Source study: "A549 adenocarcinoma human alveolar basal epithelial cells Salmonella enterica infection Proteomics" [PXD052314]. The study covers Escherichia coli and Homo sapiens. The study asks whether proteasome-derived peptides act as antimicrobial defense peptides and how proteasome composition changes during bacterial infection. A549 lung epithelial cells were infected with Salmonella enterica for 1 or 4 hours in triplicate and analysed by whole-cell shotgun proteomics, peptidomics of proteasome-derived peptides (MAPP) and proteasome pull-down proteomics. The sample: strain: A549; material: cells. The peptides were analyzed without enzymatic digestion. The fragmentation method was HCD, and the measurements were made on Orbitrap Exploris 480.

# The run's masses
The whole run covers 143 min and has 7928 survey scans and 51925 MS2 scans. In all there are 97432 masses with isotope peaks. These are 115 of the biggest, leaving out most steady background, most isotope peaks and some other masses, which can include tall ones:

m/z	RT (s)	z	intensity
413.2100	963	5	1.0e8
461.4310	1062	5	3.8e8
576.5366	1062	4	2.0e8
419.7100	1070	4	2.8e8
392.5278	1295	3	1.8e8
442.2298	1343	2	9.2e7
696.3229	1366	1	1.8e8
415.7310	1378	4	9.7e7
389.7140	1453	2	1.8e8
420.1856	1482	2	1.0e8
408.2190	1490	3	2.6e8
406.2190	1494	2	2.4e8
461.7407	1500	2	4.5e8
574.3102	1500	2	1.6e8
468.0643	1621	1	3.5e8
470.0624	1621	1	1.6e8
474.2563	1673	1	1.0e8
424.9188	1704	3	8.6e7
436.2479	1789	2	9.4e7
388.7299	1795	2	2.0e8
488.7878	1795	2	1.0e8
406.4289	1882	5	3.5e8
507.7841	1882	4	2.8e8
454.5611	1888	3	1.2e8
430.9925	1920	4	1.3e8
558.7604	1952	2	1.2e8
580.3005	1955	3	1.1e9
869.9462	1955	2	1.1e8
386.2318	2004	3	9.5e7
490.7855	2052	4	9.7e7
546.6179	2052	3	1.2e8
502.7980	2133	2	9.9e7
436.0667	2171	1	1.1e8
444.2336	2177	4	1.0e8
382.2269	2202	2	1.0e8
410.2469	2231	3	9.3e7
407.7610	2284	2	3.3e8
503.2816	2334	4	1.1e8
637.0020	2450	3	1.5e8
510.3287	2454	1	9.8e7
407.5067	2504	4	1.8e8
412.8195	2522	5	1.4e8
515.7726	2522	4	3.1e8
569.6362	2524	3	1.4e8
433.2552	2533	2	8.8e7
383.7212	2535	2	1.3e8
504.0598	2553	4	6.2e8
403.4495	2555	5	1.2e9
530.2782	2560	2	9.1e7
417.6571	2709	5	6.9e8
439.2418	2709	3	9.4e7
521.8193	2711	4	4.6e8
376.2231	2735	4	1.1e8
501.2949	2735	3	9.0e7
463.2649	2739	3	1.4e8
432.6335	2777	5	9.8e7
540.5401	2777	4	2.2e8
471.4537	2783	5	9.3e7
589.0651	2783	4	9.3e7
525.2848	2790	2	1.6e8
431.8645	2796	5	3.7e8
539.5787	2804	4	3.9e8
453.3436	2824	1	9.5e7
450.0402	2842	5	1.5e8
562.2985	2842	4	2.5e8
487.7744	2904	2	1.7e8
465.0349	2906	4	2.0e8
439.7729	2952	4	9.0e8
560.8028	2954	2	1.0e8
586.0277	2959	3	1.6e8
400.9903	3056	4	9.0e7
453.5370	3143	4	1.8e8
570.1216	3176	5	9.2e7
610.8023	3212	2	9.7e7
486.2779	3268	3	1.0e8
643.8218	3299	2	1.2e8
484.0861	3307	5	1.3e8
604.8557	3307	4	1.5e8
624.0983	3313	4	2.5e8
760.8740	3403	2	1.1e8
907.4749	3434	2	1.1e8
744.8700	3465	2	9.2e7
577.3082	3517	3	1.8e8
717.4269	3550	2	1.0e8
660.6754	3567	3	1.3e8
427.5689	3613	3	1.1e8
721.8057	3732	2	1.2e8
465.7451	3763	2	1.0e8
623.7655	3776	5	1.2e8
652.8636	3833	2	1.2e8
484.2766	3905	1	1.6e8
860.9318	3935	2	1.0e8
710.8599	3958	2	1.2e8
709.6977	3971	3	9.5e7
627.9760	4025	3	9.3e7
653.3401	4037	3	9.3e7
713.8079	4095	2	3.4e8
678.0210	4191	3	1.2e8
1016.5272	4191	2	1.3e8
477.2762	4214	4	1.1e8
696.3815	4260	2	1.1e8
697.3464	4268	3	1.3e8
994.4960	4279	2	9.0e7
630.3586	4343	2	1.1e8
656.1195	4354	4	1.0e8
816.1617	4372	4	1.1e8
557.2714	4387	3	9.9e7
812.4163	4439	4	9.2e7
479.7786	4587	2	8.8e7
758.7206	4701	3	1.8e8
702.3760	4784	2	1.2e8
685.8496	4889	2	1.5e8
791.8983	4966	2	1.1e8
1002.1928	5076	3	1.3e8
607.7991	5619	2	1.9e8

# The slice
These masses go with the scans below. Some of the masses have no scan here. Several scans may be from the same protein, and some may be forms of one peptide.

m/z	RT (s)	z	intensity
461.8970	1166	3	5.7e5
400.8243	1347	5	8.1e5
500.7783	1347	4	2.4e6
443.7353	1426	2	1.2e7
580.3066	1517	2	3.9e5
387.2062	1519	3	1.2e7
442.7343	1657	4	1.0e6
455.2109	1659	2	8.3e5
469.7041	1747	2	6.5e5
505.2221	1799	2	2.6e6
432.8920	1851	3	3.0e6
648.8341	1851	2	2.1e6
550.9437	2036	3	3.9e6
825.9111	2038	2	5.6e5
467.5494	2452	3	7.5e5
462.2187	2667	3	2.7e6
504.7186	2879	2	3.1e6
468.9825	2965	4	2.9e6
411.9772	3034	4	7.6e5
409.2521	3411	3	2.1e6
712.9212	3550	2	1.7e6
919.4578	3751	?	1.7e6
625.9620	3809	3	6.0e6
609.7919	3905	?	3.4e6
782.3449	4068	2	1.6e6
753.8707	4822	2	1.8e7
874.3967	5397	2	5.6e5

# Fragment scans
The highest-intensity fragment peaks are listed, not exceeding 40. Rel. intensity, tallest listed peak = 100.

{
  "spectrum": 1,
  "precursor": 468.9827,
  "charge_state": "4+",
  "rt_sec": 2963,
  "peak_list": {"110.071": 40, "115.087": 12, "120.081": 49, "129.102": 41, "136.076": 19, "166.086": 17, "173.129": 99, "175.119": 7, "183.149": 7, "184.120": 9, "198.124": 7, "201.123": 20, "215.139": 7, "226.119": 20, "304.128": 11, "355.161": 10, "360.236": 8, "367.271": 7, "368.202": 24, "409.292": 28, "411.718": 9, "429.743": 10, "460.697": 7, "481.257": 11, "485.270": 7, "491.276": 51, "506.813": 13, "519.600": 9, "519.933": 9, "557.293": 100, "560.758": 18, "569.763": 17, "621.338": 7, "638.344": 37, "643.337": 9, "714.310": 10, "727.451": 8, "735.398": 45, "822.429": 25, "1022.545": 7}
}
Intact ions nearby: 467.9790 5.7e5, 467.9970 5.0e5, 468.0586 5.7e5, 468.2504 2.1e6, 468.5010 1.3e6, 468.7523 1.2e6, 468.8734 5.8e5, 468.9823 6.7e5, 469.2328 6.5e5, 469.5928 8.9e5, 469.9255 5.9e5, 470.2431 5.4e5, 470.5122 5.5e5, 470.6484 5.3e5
Candidate: PQELMDHSISPFMRKG
Match probability: 0.99
From: Sulfotransferase 1A3 (SULT1A3, P0DMM9)
Fragment assignments: 110.071 (Imm-H), 120.081 (Imm-F), 173.129 (int. SI-CO), 198.124 (a2), 201.123 (int. SI), 226.119 (b2), 355.161 (b3), 360.236 (y3), 368.202 (y6++), 411.718 (y7++), 460.697 (b8-H2O++), 491.276 (y4), 560.758 (b10-H2O++), 569.763 (b10++), 638.344 (y5), 714.310 (b6), 735.398 (y6), 822.429 (y7), 1022.545 (y9)

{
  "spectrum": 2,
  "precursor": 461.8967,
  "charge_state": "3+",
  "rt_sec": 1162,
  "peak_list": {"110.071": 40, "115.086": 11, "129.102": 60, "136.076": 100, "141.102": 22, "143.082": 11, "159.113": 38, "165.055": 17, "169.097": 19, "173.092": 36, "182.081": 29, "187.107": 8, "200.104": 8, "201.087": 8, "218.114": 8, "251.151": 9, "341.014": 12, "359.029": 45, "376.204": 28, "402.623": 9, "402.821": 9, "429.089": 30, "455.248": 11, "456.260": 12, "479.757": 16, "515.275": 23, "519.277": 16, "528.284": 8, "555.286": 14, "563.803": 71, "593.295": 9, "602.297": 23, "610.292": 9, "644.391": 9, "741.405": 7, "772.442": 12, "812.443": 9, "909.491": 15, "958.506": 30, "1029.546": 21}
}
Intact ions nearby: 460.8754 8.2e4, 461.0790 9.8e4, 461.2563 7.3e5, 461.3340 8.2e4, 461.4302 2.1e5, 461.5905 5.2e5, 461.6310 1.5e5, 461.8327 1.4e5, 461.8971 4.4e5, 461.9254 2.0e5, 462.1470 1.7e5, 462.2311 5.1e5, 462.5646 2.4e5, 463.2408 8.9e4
Candidate: KEMKKNPMTNY
Match probability: 0.60
Not ruled out: something else 0.40
From: Sulfotransferase 1A3 (SULT1A3, P0DMM9) (or a close relative), if the peptide is right
Fragment assignments: 136.076 (Imm-Y), 182.081 (y1), 593.295 (b10-NH3++), 741.405 (b6-H2O)

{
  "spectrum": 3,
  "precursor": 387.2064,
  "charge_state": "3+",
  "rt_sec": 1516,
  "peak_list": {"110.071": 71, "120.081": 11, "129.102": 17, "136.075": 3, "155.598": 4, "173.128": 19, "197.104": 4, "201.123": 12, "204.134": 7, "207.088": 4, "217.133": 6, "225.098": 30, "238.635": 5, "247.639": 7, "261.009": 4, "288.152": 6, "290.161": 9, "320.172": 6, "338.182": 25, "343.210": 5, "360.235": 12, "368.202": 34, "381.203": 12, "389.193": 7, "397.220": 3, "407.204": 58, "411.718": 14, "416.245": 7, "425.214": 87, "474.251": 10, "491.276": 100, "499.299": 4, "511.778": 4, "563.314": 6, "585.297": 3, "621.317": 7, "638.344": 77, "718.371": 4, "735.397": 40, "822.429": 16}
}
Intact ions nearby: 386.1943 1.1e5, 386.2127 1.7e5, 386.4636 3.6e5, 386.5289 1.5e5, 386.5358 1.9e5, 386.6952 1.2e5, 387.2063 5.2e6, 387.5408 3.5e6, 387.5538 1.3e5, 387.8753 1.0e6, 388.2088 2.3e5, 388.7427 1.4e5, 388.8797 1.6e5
Against scan 1, the neutral mass is about 713.30 Da lighter. Recurring here: that scan's y3, y4, y5, y6, y6++, y7 and y7++.
Candidate: HSISPFMRKG
Match probability: 0.99
From: Sulfotransferase 1A3 (SULT1A3, P0DMM9) (or a close relative)
Fragment assignments: 110.071 (Imm-H), 120.081 (Imm-F), 173.128 (int. SI-CO), 197.104 (a2), 201.123 (int. SI), 204.134 (y2), 207.088 (b2-H2O), 225.098 (b2), 320.172 (b3-H2O), 338.182 (b3), 343.210 (y3-NH3), 360.235 (y3), 368.202 (y6++), 381.203 (precursor-H2O+++), 397.220 (a4), 407.204 (b4-H2O), 411.718 (y7++), 416.245 (int. MRK), 425.214 (b4), 474.251 (y4-NH3), 491.276 (y4), 511.778 (y9++), 563.314 (int. FMRK), 621.317 (y5-NH3), 638.344 (y5), 718.371 (y6-NH3), 735.397 (y6), 822.429 (y7)

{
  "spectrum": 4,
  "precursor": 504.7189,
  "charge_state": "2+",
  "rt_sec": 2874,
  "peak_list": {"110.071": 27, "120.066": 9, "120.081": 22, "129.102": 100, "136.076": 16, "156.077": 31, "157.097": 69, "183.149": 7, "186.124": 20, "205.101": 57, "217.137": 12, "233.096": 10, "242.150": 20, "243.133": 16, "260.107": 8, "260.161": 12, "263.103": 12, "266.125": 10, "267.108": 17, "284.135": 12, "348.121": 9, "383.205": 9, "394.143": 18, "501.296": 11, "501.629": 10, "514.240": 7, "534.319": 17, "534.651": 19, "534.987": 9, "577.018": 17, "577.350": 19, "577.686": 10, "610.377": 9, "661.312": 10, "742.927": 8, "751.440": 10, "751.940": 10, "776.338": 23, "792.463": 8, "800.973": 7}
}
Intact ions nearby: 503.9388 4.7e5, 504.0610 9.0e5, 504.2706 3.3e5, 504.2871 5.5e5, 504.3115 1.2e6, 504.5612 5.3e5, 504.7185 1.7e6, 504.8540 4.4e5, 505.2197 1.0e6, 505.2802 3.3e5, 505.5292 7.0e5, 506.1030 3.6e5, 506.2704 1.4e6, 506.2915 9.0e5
Candidate: TMDFMVQH
Match probability: 0.99
From: Sulfotransferase 1A3 (SULT1A3, P0DMM9)
Fragment assignments: 110.071 (Imm-H), 120.081 (Imm-F), 156.077 (y1), 205.101 (a2), 233.096 (b2), 266.125 (y2-H2O), 267.108 (y2-NH3), 284.135 (y2), 348.121 (b3), 383.205 (y3), 394.143 (int. MDF), 514.240 (y4), 661.312 (y5), 776.338 (y6)

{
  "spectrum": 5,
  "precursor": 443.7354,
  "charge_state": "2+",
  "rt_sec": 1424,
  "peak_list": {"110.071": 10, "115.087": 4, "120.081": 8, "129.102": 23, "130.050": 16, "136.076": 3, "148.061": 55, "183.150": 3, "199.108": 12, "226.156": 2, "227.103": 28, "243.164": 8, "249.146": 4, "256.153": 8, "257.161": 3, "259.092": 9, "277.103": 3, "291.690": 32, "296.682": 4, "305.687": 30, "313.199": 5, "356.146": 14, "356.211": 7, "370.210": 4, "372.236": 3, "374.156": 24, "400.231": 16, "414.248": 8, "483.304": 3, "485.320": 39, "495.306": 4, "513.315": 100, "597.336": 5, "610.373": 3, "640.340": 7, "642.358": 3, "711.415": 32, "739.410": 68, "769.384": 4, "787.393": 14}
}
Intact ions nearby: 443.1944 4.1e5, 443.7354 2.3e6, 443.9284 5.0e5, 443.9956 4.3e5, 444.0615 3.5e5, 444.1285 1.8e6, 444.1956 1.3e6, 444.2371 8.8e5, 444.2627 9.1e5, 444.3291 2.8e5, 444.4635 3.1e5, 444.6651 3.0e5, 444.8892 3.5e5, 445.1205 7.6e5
Candidate: VGRSLPEE
Match probability: 0.99
From: Sulfotransferase 1A3 (SULT1A3, P0DMM9) (or a close relative)
Fragment assignments: 129.102 (a2), 130.050 (y1-H2O), 148.061 (y1), 199.108 (int. PE-CO), 227.103 (int. PE), 257.161 (b5++), 259.092 (y2-H2O), 277.103 (y2), 296.682 (b6-H2O++), 305.687 (b6++), 313.199 (b3), 356.146 (y3-H2O), 370.210 (b7++), 372.236 (a4), 374.156 (y3), 400.231 (b4), 414.248 (int. GRSL), 485.320 (a5), 495.306 (b5-H2O), 513.315 (b5), 610.373 (b6), 711.415 (a7), 739.410 (b7), 769.384 (y7-H2O), 787.393 (y7)

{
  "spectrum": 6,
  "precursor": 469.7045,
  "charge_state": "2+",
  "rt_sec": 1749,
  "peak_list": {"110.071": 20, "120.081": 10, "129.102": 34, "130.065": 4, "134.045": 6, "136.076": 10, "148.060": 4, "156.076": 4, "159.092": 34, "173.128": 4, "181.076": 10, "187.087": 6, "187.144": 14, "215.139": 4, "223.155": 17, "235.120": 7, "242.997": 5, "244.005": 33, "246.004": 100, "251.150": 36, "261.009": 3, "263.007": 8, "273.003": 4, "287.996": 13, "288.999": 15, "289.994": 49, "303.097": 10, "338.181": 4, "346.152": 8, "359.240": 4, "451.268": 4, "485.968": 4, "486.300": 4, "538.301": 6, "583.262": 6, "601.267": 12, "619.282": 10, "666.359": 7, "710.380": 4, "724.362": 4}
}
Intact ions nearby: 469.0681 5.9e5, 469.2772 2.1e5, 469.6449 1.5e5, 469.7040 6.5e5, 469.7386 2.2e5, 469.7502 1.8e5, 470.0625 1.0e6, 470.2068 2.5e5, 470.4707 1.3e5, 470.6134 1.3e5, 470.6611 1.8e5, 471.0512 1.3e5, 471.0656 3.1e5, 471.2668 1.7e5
Candidate: HPEPGTWD
Match probability: 0.90
From: Sulfotransferase 1A3 (SULT1A3, P0DMM9) (or a close relative)
Fragment assignments: 110.071 (Imm-H), 134.045 (y1), 159.092 (Imm-W), 235.120 (b2), 346.152 (b3-H2O), 601.267 (b6-H2O), 619.282 (b6)

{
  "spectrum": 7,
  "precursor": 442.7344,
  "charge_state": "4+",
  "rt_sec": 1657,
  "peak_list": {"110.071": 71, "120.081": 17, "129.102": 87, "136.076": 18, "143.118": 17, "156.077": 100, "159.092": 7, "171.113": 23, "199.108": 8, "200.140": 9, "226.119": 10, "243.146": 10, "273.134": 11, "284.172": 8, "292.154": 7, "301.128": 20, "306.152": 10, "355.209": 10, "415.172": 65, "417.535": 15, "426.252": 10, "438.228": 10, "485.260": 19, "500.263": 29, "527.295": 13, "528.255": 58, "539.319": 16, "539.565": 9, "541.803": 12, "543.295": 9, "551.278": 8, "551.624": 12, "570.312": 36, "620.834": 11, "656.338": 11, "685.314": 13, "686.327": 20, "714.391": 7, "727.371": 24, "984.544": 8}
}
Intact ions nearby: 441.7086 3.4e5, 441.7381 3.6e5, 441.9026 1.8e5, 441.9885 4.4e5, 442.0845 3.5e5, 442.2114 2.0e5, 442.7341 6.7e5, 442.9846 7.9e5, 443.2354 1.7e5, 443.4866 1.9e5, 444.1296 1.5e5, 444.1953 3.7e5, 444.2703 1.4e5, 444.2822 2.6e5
Candidate: HYGGLTGLNKAETAAKH
Match probability: 0.99
From: Probable phosphoglycerate mutase 4 (PGAM4, Q8N0Y7) (or a close relative)
Fragment assignments: 110.071 (Imm-H), 136.076 (Imm-Y), 143.118 (int. GL-CO), 156.077 (y1), 171.113 (int. GL), 200.140 (int. KA), 243.146 (int. NK), 273.134 (a2), 284.172 (y2), 301.128 (b2), 306.152 (b6-H2O++), 355.209 (y3), 415.172 (b4), 438.228 (precursor-H2O++++), 485.260 (y9++), 500.263 (a5), 527.295 (y5), 528.255 (b5), 541.803 (y10++), 570.312 (y11++), 620.834 (y12++), 656.338 (y6), 686.327 (b7), 727.371 (y7)

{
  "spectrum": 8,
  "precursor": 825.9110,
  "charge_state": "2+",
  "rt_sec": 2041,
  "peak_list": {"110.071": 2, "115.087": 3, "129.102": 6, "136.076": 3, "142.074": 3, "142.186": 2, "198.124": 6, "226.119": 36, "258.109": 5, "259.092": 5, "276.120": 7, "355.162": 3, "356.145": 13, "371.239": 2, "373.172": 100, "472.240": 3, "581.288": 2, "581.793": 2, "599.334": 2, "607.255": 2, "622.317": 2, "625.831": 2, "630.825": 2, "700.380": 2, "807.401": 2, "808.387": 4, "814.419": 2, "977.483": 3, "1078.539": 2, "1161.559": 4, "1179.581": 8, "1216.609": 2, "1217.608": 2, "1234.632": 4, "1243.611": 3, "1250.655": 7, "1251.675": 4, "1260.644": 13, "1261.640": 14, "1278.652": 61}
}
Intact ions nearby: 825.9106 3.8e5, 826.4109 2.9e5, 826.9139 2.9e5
Candidate: KKNPMTNYTTVPQE
Match probability: 0.99
From: Sulfotransferase 1A3 (SULT1A3, P0DMM9) (or a close relative)
Fragment assignments: 136.076 (Imm-Y), 198.124 (int. PQ-CO), 226.119 (int. PQ), 258.109 (y2-H2O), 259.092 (y2-NH3), 276.120 (y2), 355.162 (y3-H2O), 356.145 (y3-NH3), 371.239 (b3), 373.172 (y3), 472.240 (y4), 581.288 (b10-H2O++), 581.793 (b10-H2O++ M+1), 599.334 (b5), 607.255 (int. PMTNY), 630.825 (b11-H2O++), 700.380 (b6), 814.419 (b7), 977.483 (b8), 1078.539 (b9), 1179.581 (b10), 1250.655 (a11), 1260.644 (b11-H2O), 1261.640 (b11-H2O M+1), 1278.652 (b11)

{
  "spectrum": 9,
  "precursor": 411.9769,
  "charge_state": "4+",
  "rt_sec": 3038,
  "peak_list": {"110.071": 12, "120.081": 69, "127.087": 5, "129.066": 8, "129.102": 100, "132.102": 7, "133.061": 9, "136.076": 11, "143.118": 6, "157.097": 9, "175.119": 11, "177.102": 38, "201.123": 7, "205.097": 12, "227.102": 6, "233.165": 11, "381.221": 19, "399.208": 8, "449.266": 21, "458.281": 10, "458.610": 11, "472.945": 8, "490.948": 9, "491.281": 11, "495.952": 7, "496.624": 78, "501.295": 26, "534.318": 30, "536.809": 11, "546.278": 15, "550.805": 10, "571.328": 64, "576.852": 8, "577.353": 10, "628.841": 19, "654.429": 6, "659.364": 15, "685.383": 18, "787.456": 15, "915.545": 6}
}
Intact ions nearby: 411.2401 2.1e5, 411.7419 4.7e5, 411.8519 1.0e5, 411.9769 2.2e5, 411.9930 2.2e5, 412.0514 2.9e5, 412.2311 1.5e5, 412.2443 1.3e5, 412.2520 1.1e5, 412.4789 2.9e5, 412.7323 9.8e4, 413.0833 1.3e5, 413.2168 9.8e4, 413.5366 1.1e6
Candidate: AGFLDPEKKLFSHR
Match probability: 0.99
From: RNA polymerase II subunit A C-terminal domain phosphatase (CTDP1, Q9Y5B0)
Fragment assignments: 110.071 (Imm-H), 120.081 (Imm-F), 129.066 (b2), 175.119 (y1), 177.102 (int. GF-CO), 205.097 (int. GF), 227.102 (int. PE), 381.221 (y9+++), 399.208 (y3), 458.281 (y7++), 546.278 (y4), 571.328 (y9++), 628.841 (y10++), 659.364 (y5), 685.383 (y11++), 787.456 (y6), 915.545 (y7)

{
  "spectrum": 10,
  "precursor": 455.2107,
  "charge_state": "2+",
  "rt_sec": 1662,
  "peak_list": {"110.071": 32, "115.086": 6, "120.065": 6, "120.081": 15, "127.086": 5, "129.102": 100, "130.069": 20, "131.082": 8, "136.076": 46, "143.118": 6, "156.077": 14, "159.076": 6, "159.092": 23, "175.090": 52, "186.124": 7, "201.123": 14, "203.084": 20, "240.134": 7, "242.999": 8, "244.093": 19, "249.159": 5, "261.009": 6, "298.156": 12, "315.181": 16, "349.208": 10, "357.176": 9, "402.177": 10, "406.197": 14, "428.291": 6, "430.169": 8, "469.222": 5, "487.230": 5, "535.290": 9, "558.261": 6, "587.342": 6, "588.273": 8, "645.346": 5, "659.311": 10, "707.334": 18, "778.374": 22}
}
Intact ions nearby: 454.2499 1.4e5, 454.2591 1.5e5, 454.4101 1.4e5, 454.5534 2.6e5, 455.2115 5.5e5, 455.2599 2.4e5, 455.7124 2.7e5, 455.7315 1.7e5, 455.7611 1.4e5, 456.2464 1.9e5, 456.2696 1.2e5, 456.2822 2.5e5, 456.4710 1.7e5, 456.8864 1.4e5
Candidate: MAGDWKTT
Match probability: 0.99
From: Sulfotransferase 1A3 (SULT1A3, P0DMM9) (or a close relative)
Fragment assignments: 120.065 (y1), 159.092 (Imm-W), 175.090 (a2), 203.084 (b2), 244.093 (int. AGD), 349.208 (y3), 430.169 (int. AGDW), 487.230 (int. GDWK), 535.290 (y4), 707.334 (y6), 778.374 (y7)

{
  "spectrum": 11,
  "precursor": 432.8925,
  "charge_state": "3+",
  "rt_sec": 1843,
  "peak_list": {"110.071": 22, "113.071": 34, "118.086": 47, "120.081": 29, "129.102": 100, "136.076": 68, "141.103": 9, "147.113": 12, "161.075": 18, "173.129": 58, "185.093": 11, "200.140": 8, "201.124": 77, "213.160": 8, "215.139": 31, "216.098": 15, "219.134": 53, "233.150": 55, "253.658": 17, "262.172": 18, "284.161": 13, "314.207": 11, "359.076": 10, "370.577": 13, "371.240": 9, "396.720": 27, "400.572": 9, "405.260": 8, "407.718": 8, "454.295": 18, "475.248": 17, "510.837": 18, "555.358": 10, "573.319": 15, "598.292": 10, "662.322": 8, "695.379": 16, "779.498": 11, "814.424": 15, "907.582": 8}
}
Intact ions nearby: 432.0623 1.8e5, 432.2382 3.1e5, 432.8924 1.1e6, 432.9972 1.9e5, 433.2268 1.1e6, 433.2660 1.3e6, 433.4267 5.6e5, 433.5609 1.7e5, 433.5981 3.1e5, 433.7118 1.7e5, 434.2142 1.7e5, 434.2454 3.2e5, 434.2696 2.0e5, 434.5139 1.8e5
Against scan 8, this peptide measures about 354.15 Da lighter. Recurring here: that scan's b3 and b7. Shifted by that mass: that scan's y4 to 118.086 (y1 here).
Candidate: KKNPMTNYTTV
Match probability: 0.99
From: Sulfotransferase 1A3 (SULT1A3, P0DMM9) (or a close relative)
Fragment assignments: 118.086 (y1), 129.102 (b2++), 136.076 (Imm-Y), 201.124 (y2-H2O), 219.134 (y2), 371.240 (b3), 407.718 (b7++), 814.424 (b7)

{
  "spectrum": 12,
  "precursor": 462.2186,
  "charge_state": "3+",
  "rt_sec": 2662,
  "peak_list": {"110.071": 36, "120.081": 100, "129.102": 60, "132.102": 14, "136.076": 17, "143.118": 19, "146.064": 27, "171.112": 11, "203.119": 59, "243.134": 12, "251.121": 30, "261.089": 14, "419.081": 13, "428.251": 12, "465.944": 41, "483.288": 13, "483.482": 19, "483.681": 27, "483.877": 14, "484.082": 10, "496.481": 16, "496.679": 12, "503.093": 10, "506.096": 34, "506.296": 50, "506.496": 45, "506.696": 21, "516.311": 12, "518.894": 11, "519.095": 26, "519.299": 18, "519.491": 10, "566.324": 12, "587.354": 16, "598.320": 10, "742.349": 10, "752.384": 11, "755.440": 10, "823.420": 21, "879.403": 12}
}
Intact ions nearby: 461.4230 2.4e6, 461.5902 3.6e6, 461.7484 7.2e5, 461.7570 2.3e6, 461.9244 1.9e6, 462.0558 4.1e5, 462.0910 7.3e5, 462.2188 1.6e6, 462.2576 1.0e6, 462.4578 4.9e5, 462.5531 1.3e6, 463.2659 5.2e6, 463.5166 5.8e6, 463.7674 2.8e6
Candidate: FMVQHTSFKEM
Match probability: 0.60
Not ruled out: something else 0.40
From: Sulfotransferase 1A3 (SULT1A3, P0DMM9), if the peptide is right
Fragment assignments: 110.071 (Imm-H), 120.081 (Imm-F), 251.121 (a2), 261.089 (y2-H2O), 742.349 (y6), 879.403 (y7)

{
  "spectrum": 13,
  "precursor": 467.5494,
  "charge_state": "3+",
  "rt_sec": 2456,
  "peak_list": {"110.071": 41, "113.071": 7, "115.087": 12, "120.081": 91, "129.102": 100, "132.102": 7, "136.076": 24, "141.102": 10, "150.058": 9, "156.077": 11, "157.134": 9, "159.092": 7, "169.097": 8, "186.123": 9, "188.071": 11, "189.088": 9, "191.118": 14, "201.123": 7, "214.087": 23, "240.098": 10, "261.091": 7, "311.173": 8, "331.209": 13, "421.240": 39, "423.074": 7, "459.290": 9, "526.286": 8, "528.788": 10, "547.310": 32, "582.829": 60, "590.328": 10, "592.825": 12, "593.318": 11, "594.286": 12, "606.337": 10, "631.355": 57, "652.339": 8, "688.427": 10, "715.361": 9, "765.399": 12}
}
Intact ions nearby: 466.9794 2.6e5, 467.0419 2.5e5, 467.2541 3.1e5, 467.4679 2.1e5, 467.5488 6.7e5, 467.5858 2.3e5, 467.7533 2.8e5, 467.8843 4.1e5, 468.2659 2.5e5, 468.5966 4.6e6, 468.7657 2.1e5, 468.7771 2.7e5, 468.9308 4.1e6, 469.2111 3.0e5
Candidate: FM(+15.99)VQHTSFKEM
Match probability: 0.60
Not ruled out: something else 0.40
From: Sulfotransferase 1A3 (SULT1A3, P0DMM9), if the peptide is right
Fragment assignments: 110.071 (Imm-H), 120.081 (Imm-F), 150.058 (y1), 261.091 (y2-H2O)

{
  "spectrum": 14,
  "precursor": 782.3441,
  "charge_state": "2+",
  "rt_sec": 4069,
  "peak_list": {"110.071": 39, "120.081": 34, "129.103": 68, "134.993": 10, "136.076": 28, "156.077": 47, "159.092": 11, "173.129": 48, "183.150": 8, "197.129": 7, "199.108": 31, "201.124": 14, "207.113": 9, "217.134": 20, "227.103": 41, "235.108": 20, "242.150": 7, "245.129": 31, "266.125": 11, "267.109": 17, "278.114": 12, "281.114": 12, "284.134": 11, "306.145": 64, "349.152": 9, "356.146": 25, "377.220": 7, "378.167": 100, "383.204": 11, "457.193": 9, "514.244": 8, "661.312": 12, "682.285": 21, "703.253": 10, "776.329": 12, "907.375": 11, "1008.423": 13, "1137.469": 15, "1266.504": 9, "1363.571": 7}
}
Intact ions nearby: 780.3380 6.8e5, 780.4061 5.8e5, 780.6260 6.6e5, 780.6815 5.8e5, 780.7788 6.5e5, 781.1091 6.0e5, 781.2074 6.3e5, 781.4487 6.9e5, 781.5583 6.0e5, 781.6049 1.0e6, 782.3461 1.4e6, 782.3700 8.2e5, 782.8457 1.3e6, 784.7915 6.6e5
Relative to scan 4, the neutral mass is about 555.25 Da heavier. Recurring here: that scan's y1, y2, y3, y4, y5 and y6.
Candidate: SLPEETMDFMVQH
Match probability: 0.99
From: Sulfotransferase 1A3 (SULT1A3, P0DMM9)
Fragment assignments: 110.071 (Imm-H), 120.081 (Imm-F), 156.077 (y1), 173.129 (a2), 201.124 (b2), 266.125 (y2-H2O), 267.109 (y2-NH3), 284.134 (y2), 356.146 (int. PEE), 383.204 (y3), 457.193 (int. PEET), 514.244 (y4), 661.312 (y5), 682.285 (y11++), 776.329 (y6), 907.375 (y7), 1008.423 (y8), 1137.469 (y9), 1266.504 (y10), 1363.571 (y11)

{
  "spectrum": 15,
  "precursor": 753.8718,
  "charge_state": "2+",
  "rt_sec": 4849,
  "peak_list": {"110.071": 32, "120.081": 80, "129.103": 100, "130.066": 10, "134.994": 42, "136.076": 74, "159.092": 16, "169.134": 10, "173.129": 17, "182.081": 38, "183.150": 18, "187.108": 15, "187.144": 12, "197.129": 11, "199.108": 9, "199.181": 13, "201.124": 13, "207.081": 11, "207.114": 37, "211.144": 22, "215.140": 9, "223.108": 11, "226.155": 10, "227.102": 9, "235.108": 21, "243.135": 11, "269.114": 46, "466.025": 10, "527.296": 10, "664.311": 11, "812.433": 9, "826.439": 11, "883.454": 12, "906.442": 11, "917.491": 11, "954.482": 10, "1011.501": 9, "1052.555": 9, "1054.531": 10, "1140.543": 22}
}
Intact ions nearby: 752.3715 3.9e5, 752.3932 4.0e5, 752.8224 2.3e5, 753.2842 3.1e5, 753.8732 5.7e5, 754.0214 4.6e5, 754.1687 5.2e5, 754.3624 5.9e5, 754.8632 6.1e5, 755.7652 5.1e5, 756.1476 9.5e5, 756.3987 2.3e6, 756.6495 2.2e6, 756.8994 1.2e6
Candidate: SFLEKFMAGEVSY-(-0.98)
Match probability: 0.90
From: Sulfotransferase 1A3 (SULT1A3, P0DMM9) (or a close relative)
Fragment assignments: 120.081 (Imm-F), 136.076 (Imm-Y), 207.114 (a2), 235.108 (b2), 883.454 (b7), 954.482 (b8), 1011.501 (b9), 1140.543 (b10)

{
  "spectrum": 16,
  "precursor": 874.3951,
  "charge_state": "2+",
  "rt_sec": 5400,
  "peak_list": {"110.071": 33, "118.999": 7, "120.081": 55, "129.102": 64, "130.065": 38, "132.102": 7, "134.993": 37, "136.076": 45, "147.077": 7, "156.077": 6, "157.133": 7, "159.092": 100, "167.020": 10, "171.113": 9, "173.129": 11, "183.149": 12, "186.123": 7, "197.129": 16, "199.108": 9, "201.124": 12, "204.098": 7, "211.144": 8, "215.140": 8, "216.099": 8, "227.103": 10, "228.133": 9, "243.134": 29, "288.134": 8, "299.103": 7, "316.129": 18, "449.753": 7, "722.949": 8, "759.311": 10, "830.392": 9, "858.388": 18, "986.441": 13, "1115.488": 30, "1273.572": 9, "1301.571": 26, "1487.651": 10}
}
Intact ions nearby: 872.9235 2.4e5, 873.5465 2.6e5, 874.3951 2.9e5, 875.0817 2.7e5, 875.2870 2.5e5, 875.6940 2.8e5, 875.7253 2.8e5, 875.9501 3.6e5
Candidate: GSWYQHVQEWWEL
Match probability: 0.95
From: Sulfotransferase 1A3 (SULT1A3, P0DMM9) (or a close relative)
Fragment assignments: 110.071 (Imm-H), 132.102 (y1), 136.076 (Imm-Y), 159.092 (Imm-W), 228.133 (int. VQ), 243.134 (y2-H2O), 288.134 (int. EW-CO), 316.129 (int. EW), 759.311 (b6), 830.392 (a7), 858.388 (b7), 986.441 (b8), 1115.488 (b9), 1273.572 (a10), 1301.571 (b10), 1487.651 (b11)

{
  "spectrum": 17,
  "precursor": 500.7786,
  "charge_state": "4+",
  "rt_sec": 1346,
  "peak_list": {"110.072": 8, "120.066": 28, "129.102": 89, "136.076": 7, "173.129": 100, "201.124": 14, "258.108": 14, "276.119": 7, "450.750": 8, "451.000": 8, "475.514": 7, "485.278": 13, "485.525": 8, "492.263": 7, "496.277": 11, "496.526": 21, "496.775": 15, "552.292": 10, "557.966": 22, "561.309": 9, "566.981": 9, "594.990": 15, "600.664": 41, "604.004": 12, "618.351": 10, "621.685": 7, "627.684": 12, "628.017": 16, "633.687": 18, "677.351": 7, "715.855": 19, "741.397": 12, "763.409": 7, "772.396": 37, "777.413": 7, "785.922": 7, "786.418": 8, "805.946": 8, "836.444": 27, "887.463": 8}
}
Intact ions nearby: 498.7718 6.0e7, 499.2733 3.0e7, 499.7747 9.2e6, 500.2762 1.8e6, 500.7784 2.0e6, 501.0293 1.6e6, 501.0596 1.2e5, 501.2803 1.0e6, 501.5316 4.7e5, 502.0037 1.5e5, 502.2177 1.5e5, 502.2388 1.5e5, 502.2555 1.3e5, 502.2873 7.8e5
Candidate: SLKKIYDREQTRYKAT
Match probability: 0.90
From: Ras GTPase-activating-like protein IQGAP1 (IQGAP1, P46940)
Fragment assignments: 120.066 (y1), 136.076 (Imm-Y), 173.129 (a2), 201.124 (b2), 258.108 (int. EQ), 450.750 (y14++++), 451.000 (y14++++ M+1), 496.277 (precursor-H2O++++), 496.526 (precursor-NH3++++), 496.775 (precursor-NH3++++ M+1), 557.966 (y13+++), 561.309 (b13+++), 600.664 (y14+++), 604.004 (b14+++), 627.684 (b15+++), 628.017 (b15+++ M+1), 715.855 (y11++), 772.396 (y12++), 836.444 (y13++)

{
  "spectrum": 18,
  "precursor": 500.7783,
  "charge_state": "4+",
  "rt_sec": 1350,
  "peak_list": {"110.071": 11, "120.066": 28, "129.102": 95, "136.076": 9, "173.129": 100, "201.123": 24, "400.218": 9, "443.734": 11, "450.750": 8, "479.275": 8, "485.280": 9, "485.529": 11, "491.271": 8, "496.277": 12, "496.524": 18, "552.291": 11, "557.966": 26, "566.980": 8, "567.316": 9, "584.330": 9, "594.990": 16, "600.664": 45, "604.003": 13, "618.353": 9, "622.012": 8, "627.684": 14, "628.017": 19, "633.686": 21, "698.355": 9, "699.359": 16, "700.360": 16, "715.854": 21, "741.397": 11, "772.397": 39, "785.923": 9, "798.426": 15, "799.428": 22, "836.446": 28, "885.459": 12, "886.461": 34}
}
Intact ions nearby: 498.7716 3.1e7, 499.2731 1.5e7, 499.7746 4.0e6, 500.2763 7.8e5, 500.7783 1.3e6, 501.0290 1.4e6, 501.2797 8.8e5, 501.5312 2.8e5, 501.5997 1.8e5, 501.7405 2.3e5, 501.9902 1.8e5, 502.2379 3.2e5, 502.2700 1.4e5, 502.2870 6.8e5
Same precursor as scan 17 and at about the same time. Shared peaks include that scan's b15+++, y1, y11++, y12++, y13++, y13+++, y14+++ and y14++++.
Candidate: SLKKIYDREQTRYKAT
Match probability: 0.90
From: Ras GTPase-activating-like protein IQGAP1 (IQGAP1, P46940)
Fragment assignments: 120.066 (y1), 136.076 (Imm-Y), 173.129 (a2), 201.123 (b2), 450.750 (y14++++), 496.277 (precursor-H2O++++), 496.524 (precursor-NH3++++), 557.966 (y13+++), 567.316 (b9++), 600.664 (y14+++), 604.003 (b14+++), 627.684 (b15+++), 628.017 (b15+++ M+1), 715.854 (y11++), 772.397 (y12++), 836.446 (y13++)

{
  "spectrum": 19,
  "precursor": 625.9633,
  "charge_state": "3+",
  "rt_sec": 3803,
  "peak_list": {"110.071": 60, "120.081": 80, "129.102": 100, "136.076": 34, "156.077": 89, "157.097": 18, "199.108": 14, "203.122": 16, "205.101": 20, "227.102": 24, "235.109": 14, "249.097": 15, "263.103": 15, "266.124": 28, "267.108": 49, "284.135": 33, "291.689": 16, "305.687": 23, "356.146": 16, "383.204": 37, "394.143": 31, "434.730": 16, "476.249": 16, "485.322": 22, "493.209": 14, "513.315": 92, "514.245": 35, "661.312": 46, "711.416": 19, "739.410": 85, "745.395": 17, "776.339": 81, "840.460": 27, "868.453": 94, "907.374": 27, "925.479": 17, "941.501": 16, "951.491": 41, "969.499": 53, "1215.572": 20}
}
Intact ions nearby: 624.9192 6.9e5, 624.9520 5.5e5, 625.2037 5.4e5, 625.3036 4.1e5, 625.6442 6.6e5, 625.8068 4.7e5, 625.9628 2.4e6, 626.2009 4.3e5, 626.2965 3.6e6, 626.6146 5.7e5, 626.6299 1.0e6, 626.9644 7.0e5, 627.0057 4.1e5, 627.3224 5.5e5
Compared with scan 14, the neutral mass is about 312.19 Da heavier. Shared peaks include that scan's y1, y2, y3, y4, y5, y6 and y7. Shifted by that mass: scan 14's b2 to 513.315 (b5 here).
Candidate: VGRSLPEETMDFMVQH
Match probability: 0.99
From: Sulfotransferase 1A3 (SULT1A3, P0DMM9)
Fragment assignments: 110.071 (Imm-H), 120.081 (Imm-F), 129.102 (a2), 156.077 (y1), 157.097 (b2), 199.108 (int. PE-CO), 227.102 (int. PE), 235.109 (int. DF-CO), 263.103 (int. DF), 266.124 (y2-H2O), 267.108 (y2-NH3), 284.135 (y2), 305.687 (b6++), 356.146 (int. PEE), 383.204 (y3), 394.143 (int. MDF), 434.730 (b8++), 476.249 (b9-H2O++), 485.322 (a5), 493.209 (int. DFMV), 513.315 (b5), 514.245 (y4), 661.312 (y5), 711.416 (a7), 739.410 (b7), 776.339 (y6), 840.460 (a8), 868.453 (b8), 907.374 (y7), 941.501 (a9), 951.491 (b9-H2O), 969.499 (b9), 1215.572 (b11)

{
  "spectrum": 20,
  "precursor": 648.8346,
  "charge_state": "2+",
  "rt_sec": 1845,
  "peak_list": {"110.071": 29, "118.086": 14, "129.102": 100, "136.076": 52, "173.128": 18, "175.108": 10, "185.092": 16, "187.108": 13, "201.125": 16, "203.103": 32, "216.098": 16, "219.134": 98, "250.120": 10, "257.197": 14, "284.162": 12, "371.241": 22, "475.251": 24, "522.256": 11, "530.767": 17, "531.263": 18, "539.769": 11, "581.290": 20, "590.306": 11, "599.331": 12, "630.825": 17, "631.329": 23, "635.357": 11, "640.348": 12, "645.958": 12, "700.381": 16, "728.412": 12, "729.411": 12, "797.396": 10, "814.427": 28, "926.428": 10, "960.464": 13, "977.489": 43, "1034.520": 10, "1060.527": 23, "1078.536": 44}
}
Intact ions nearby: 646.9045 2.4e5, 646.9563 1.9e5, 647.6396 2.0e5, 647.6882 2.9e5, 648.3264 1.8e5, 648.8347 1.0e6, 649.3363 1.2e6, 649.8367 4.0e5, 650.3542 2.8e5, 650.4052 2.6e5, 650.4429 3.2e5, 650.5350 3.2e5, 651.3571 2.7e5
Same neutral mass as scan 11, at another charge and at about the same time. The peaks in common include that scan's b3, b7, y1 and y2.
Candidate: KKNPMTNYTTV
Match probability: 0.99
From: Sulfotransferase 1A3 (SULT1A3, P0DMM9) (or a close relative)
Fragment assignments: 118.086 (y1), 136.076 (Imm-Y), 175.108 (int. TT-CO), 185.092 (int. TT-H2O), 201.125 (y2-H2O), 203.103 (int. TT), 216.098 (int. TN), 219.134 (y2), 257.197 (b2), 371.241 (b3), 530.767 (b9-H2O++), 531.263 (b9-NH3++), 539.769 (b9++), 581.290 (b10-H2O++), 599.331 (b5), 700.381 (b6), 797.396 (b7-NH3), 814.427 (b7), 926.428 (y8), 960.464 (b8-NH3), 977.489 (b8), 1060.527 (b9-H2O), 1078.536 (b9)

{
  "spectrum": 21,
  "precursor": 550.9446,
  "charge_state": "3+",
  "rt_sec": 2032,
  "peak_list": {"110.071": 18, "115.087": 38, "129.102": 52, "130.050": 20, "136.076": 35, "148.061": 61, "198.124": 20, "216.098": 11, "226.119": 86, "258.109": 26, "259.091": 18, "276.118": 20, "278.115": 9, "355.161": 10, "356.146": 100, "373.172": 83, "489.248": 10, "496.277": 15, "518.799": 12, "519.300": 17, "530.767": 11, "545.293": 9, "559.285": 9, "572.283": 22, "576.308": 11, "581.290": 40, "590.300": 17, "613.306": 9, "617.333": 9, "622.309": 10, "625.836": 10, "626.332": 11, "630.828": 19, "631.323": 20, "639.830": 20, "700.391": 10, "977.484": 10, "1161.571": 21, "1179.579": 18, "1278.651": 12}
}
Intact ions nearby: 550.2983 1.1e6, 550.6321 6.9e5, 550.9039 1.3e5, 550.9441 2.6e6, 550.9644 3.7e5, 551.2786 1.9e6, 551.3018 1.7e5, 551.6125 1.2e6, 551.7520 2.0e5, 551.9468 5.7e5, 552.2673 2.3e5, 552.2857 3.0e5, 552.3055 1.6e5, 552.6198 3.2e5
Same neutral mass as scan 8, in a different charge state and at about the same time. Shared peaks include that scan's b8, b10, b11, y2 and y3.
Candidate: KKNPMTNYTTVPQE
Match probability: 0.99
From: Sulfotransferase 1A3 (SULT1A3, P0DMM9) (or a close relative)
Fragment assignments: 129.102 (b2++), 130.050 (y1-H2O), 136.076 (Imm-Y), 148.061 (y1), 198.124 (int. PQ-CO), 216.098 (int. TN), 226.119 (int. PQ), 258.109 (y2-H2O), 259.091 (y2-NH3), 276.118 (y2), 278.115 (int. NY), 355.161 (y3-H2O), 356.146 (y3-NH3), 373.172 (y3), 489.248 (b8++), 530.767 (b9-H2O++), 581.290 (b10-H2O++), 590.300 (b10++), 630.828 (b11-H2O++), 639.830 (b11++), 977.484 (b8), 1161.571 (b10-H2O), 1179.579 (b10), 1278.651 (b11)

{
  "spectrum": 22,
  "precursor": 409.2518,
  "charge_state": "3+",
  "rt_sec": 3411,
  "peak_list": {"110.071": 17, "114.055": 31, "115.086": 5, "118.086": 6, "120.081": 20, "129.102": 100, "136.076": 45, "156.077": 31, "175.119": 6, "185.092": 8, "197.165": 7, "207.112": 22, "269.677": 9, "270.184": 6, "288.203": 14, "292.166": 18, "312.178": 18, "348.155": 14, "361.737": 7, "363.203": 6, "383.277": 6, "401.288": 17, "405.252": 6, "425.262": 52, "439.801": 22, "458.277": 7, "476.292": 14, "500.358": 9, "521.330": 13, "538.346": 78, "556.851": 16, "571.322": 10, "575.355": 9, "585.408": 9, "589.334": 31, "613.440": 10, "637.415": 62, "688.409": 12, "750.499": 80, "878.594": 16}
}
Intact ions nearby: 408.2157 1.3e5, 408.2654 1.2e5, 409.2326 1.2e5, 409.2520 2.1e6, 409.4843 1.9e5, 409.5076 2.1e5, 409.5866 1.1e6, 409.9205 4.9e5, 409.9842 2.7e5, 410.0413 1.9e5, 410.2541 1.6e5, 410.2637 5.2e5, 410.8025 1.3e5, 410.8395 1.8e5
Candidate: (+42.01)-AAYKLVLIRH
Match probability: 0.99
From: Probable phosphoglycerate mutase 4 (PGAM4, Q8N0Y7) (or a close relative)
Fragment assignments: 110.071 (Imm-H), 114.055 (b1), 136.076 (Imm-Y), 156.077 (y1), 185.092 (b2), 269.677 (y4++), 292.166 (int. YK), 312.178 (y2), 348.155 (b3), 363.203 (int. AYK), 383.277 (int. LIR), 405.252 (int. YKL), 425.262 (y3), 439.801 (y7++), 521.330 (y8++), 538.346 (y4), 556.851 (y9++), 571.322 (b5-H2O), 589.334 (b5), 637.415 (y5), 688.409 (b6), 750.499 (y6), 878.594 (y7)

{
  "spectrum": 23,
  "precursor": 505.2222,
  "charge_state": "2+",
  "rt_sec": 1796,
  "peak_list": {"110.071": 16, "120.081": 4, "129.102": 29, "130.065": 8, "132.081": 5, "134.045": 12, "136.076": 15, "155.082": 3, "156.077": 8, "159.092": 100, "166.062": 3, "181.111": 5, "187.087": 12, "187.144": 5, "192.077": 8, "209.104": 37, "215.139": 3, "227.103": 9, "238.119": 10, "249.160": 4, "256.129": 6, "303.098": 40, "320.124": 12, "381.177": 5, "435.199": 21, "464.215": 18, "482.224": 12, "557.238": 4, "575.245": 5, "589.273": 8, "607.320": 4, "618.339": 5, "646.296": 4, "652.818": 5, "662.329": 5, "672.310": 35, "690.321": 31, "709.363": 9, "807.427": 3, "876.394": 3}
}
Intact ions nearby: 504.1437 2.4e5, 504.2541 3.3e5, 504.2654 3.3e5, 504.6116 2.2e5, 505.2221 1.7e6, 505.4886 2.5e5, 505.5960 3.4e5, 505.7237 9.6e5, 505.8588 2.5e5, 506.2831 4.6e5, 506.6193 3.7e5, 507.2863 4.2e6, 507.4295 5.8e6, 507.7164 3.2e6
Candidate: AHPEPGTWD
Match probability: 0.99
From: Sulfotransferase 1A3 (SULT1A3, P0DMM9)
Fragment assignments: 110.071 (Imm-H), 134.045 (y1), 155.082 (int. PG), 159.092 (Imm-W), 181.111 (a2), 209.104 (b2), 227.103 (int. PE), 238.119 (int. PGT-H2O), 256.129 (int. PGT), 320.124 (y2), 381.177 (int. PEPG), 435.199 (b4), 482.224 (int. PEPGT), 557.238 (y5-H2O), 575.245 (y5), 589.273 (b6), 662.329 (a7), 672.310 (b7-H2O), 690.321 (b7), 876.394 (b8)

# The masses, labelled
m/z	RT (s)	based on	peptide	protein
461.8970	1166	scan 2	KEMKKNPMTNY (uncertain)	SULT1A3 (or a close relative), if the peptide is right
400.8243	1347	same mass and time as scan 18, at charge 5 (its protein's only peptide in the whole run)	SLKKIYDREQTRYKAT	IQGAP1 (rests on one peptide)
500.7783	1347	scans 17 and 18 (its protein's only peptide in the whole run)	SLKKIYDREQTRYKAT	IQGAP1 (rests on one peptide)
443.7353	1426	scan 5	VGRSLPEE	SULT1A3 (or a close relative)
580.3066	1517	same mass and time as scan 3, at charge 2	HSISPFMRKG	SULT1A3 (or a close relative)
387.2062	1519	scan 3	HSISPFMRKG	SULT1A3 (or a close relative)
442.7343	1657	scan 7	HYGGLTGLNKAETAAKH	PGAM4 (or a close relative)
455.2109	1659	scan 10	MAGDWKTT	SULT1A3 (or a close relative)
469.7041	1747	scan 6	HPEPGTWD	SULT1A3 (or a close relative)
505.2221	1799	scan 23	AHPEPGTWD	SULT1A3
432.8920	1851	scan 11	KKNPMTNYTTV	SULT1A3 (or a close relative)
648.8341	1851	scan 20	KKNPMTNYTTV	SULT1A3 (or a close relative)
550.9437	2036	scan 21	KKNPMTNYTTVPQE	SULT1A3 (or a close relative)
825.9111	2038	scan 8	KKNPMTNYTTVPQE	SULT1A3 (or a close relative)
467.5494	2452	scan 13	FM(+15.99)VQHTSFKEM (uncertain)	SULT1A3, if the peptide is right
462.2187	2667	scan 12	FMVQHTSFKEM (uncertain)	SULT1A3, if the peptide is right
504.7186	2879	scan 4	TMDFMVQH	SULT1A3
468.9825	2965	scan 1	PQELMDHSISPFMRKG	SULT1A3
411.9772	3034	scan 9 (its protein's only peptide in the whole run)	AGFLDPEKKLFSHR	CTDP1 (rests on one peptide)
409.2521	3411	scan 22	(+42.01)-AAYKLVLIRH	PGAM4 (or a close relative)
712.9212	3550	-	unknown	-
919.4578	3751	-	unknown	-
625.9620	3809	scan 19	VGRSLPEETMDFMVQH	SULT1A3
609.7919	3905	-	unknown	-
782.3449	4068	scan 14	SLPEETMDFMVQH	SULT1A3
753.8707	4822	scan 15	SFLEKFMAGEVSY-(-0.98)	SULT1A3 (or a close relative)
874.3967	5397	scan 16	GSWYQHVQEWWEL	SULT1A3 (or a close relative)

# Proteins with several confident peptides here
- Scans 1, 3, 4, 5, 6, 8, 10, 11, 14, 15, 16, 19, 20, 21 and 23: 13 peptides of Sulfotransferase 1A3 (SULT1A3, P0DMM9). These scans cover residues 148-182, 211-226 and 233-267 of its 295 residues. 8 of the peptides could also come from a close relative. Scans 2, 12 and 13 may belong here too.
- Scans 7 and 22: 2 peptides of Probable phosphoglycerate mutase 4 (PGAM4, Q8N0Y7). These scans cover residues 2-11 and 91-107 of its 254 residues. Each could also come from a close relative.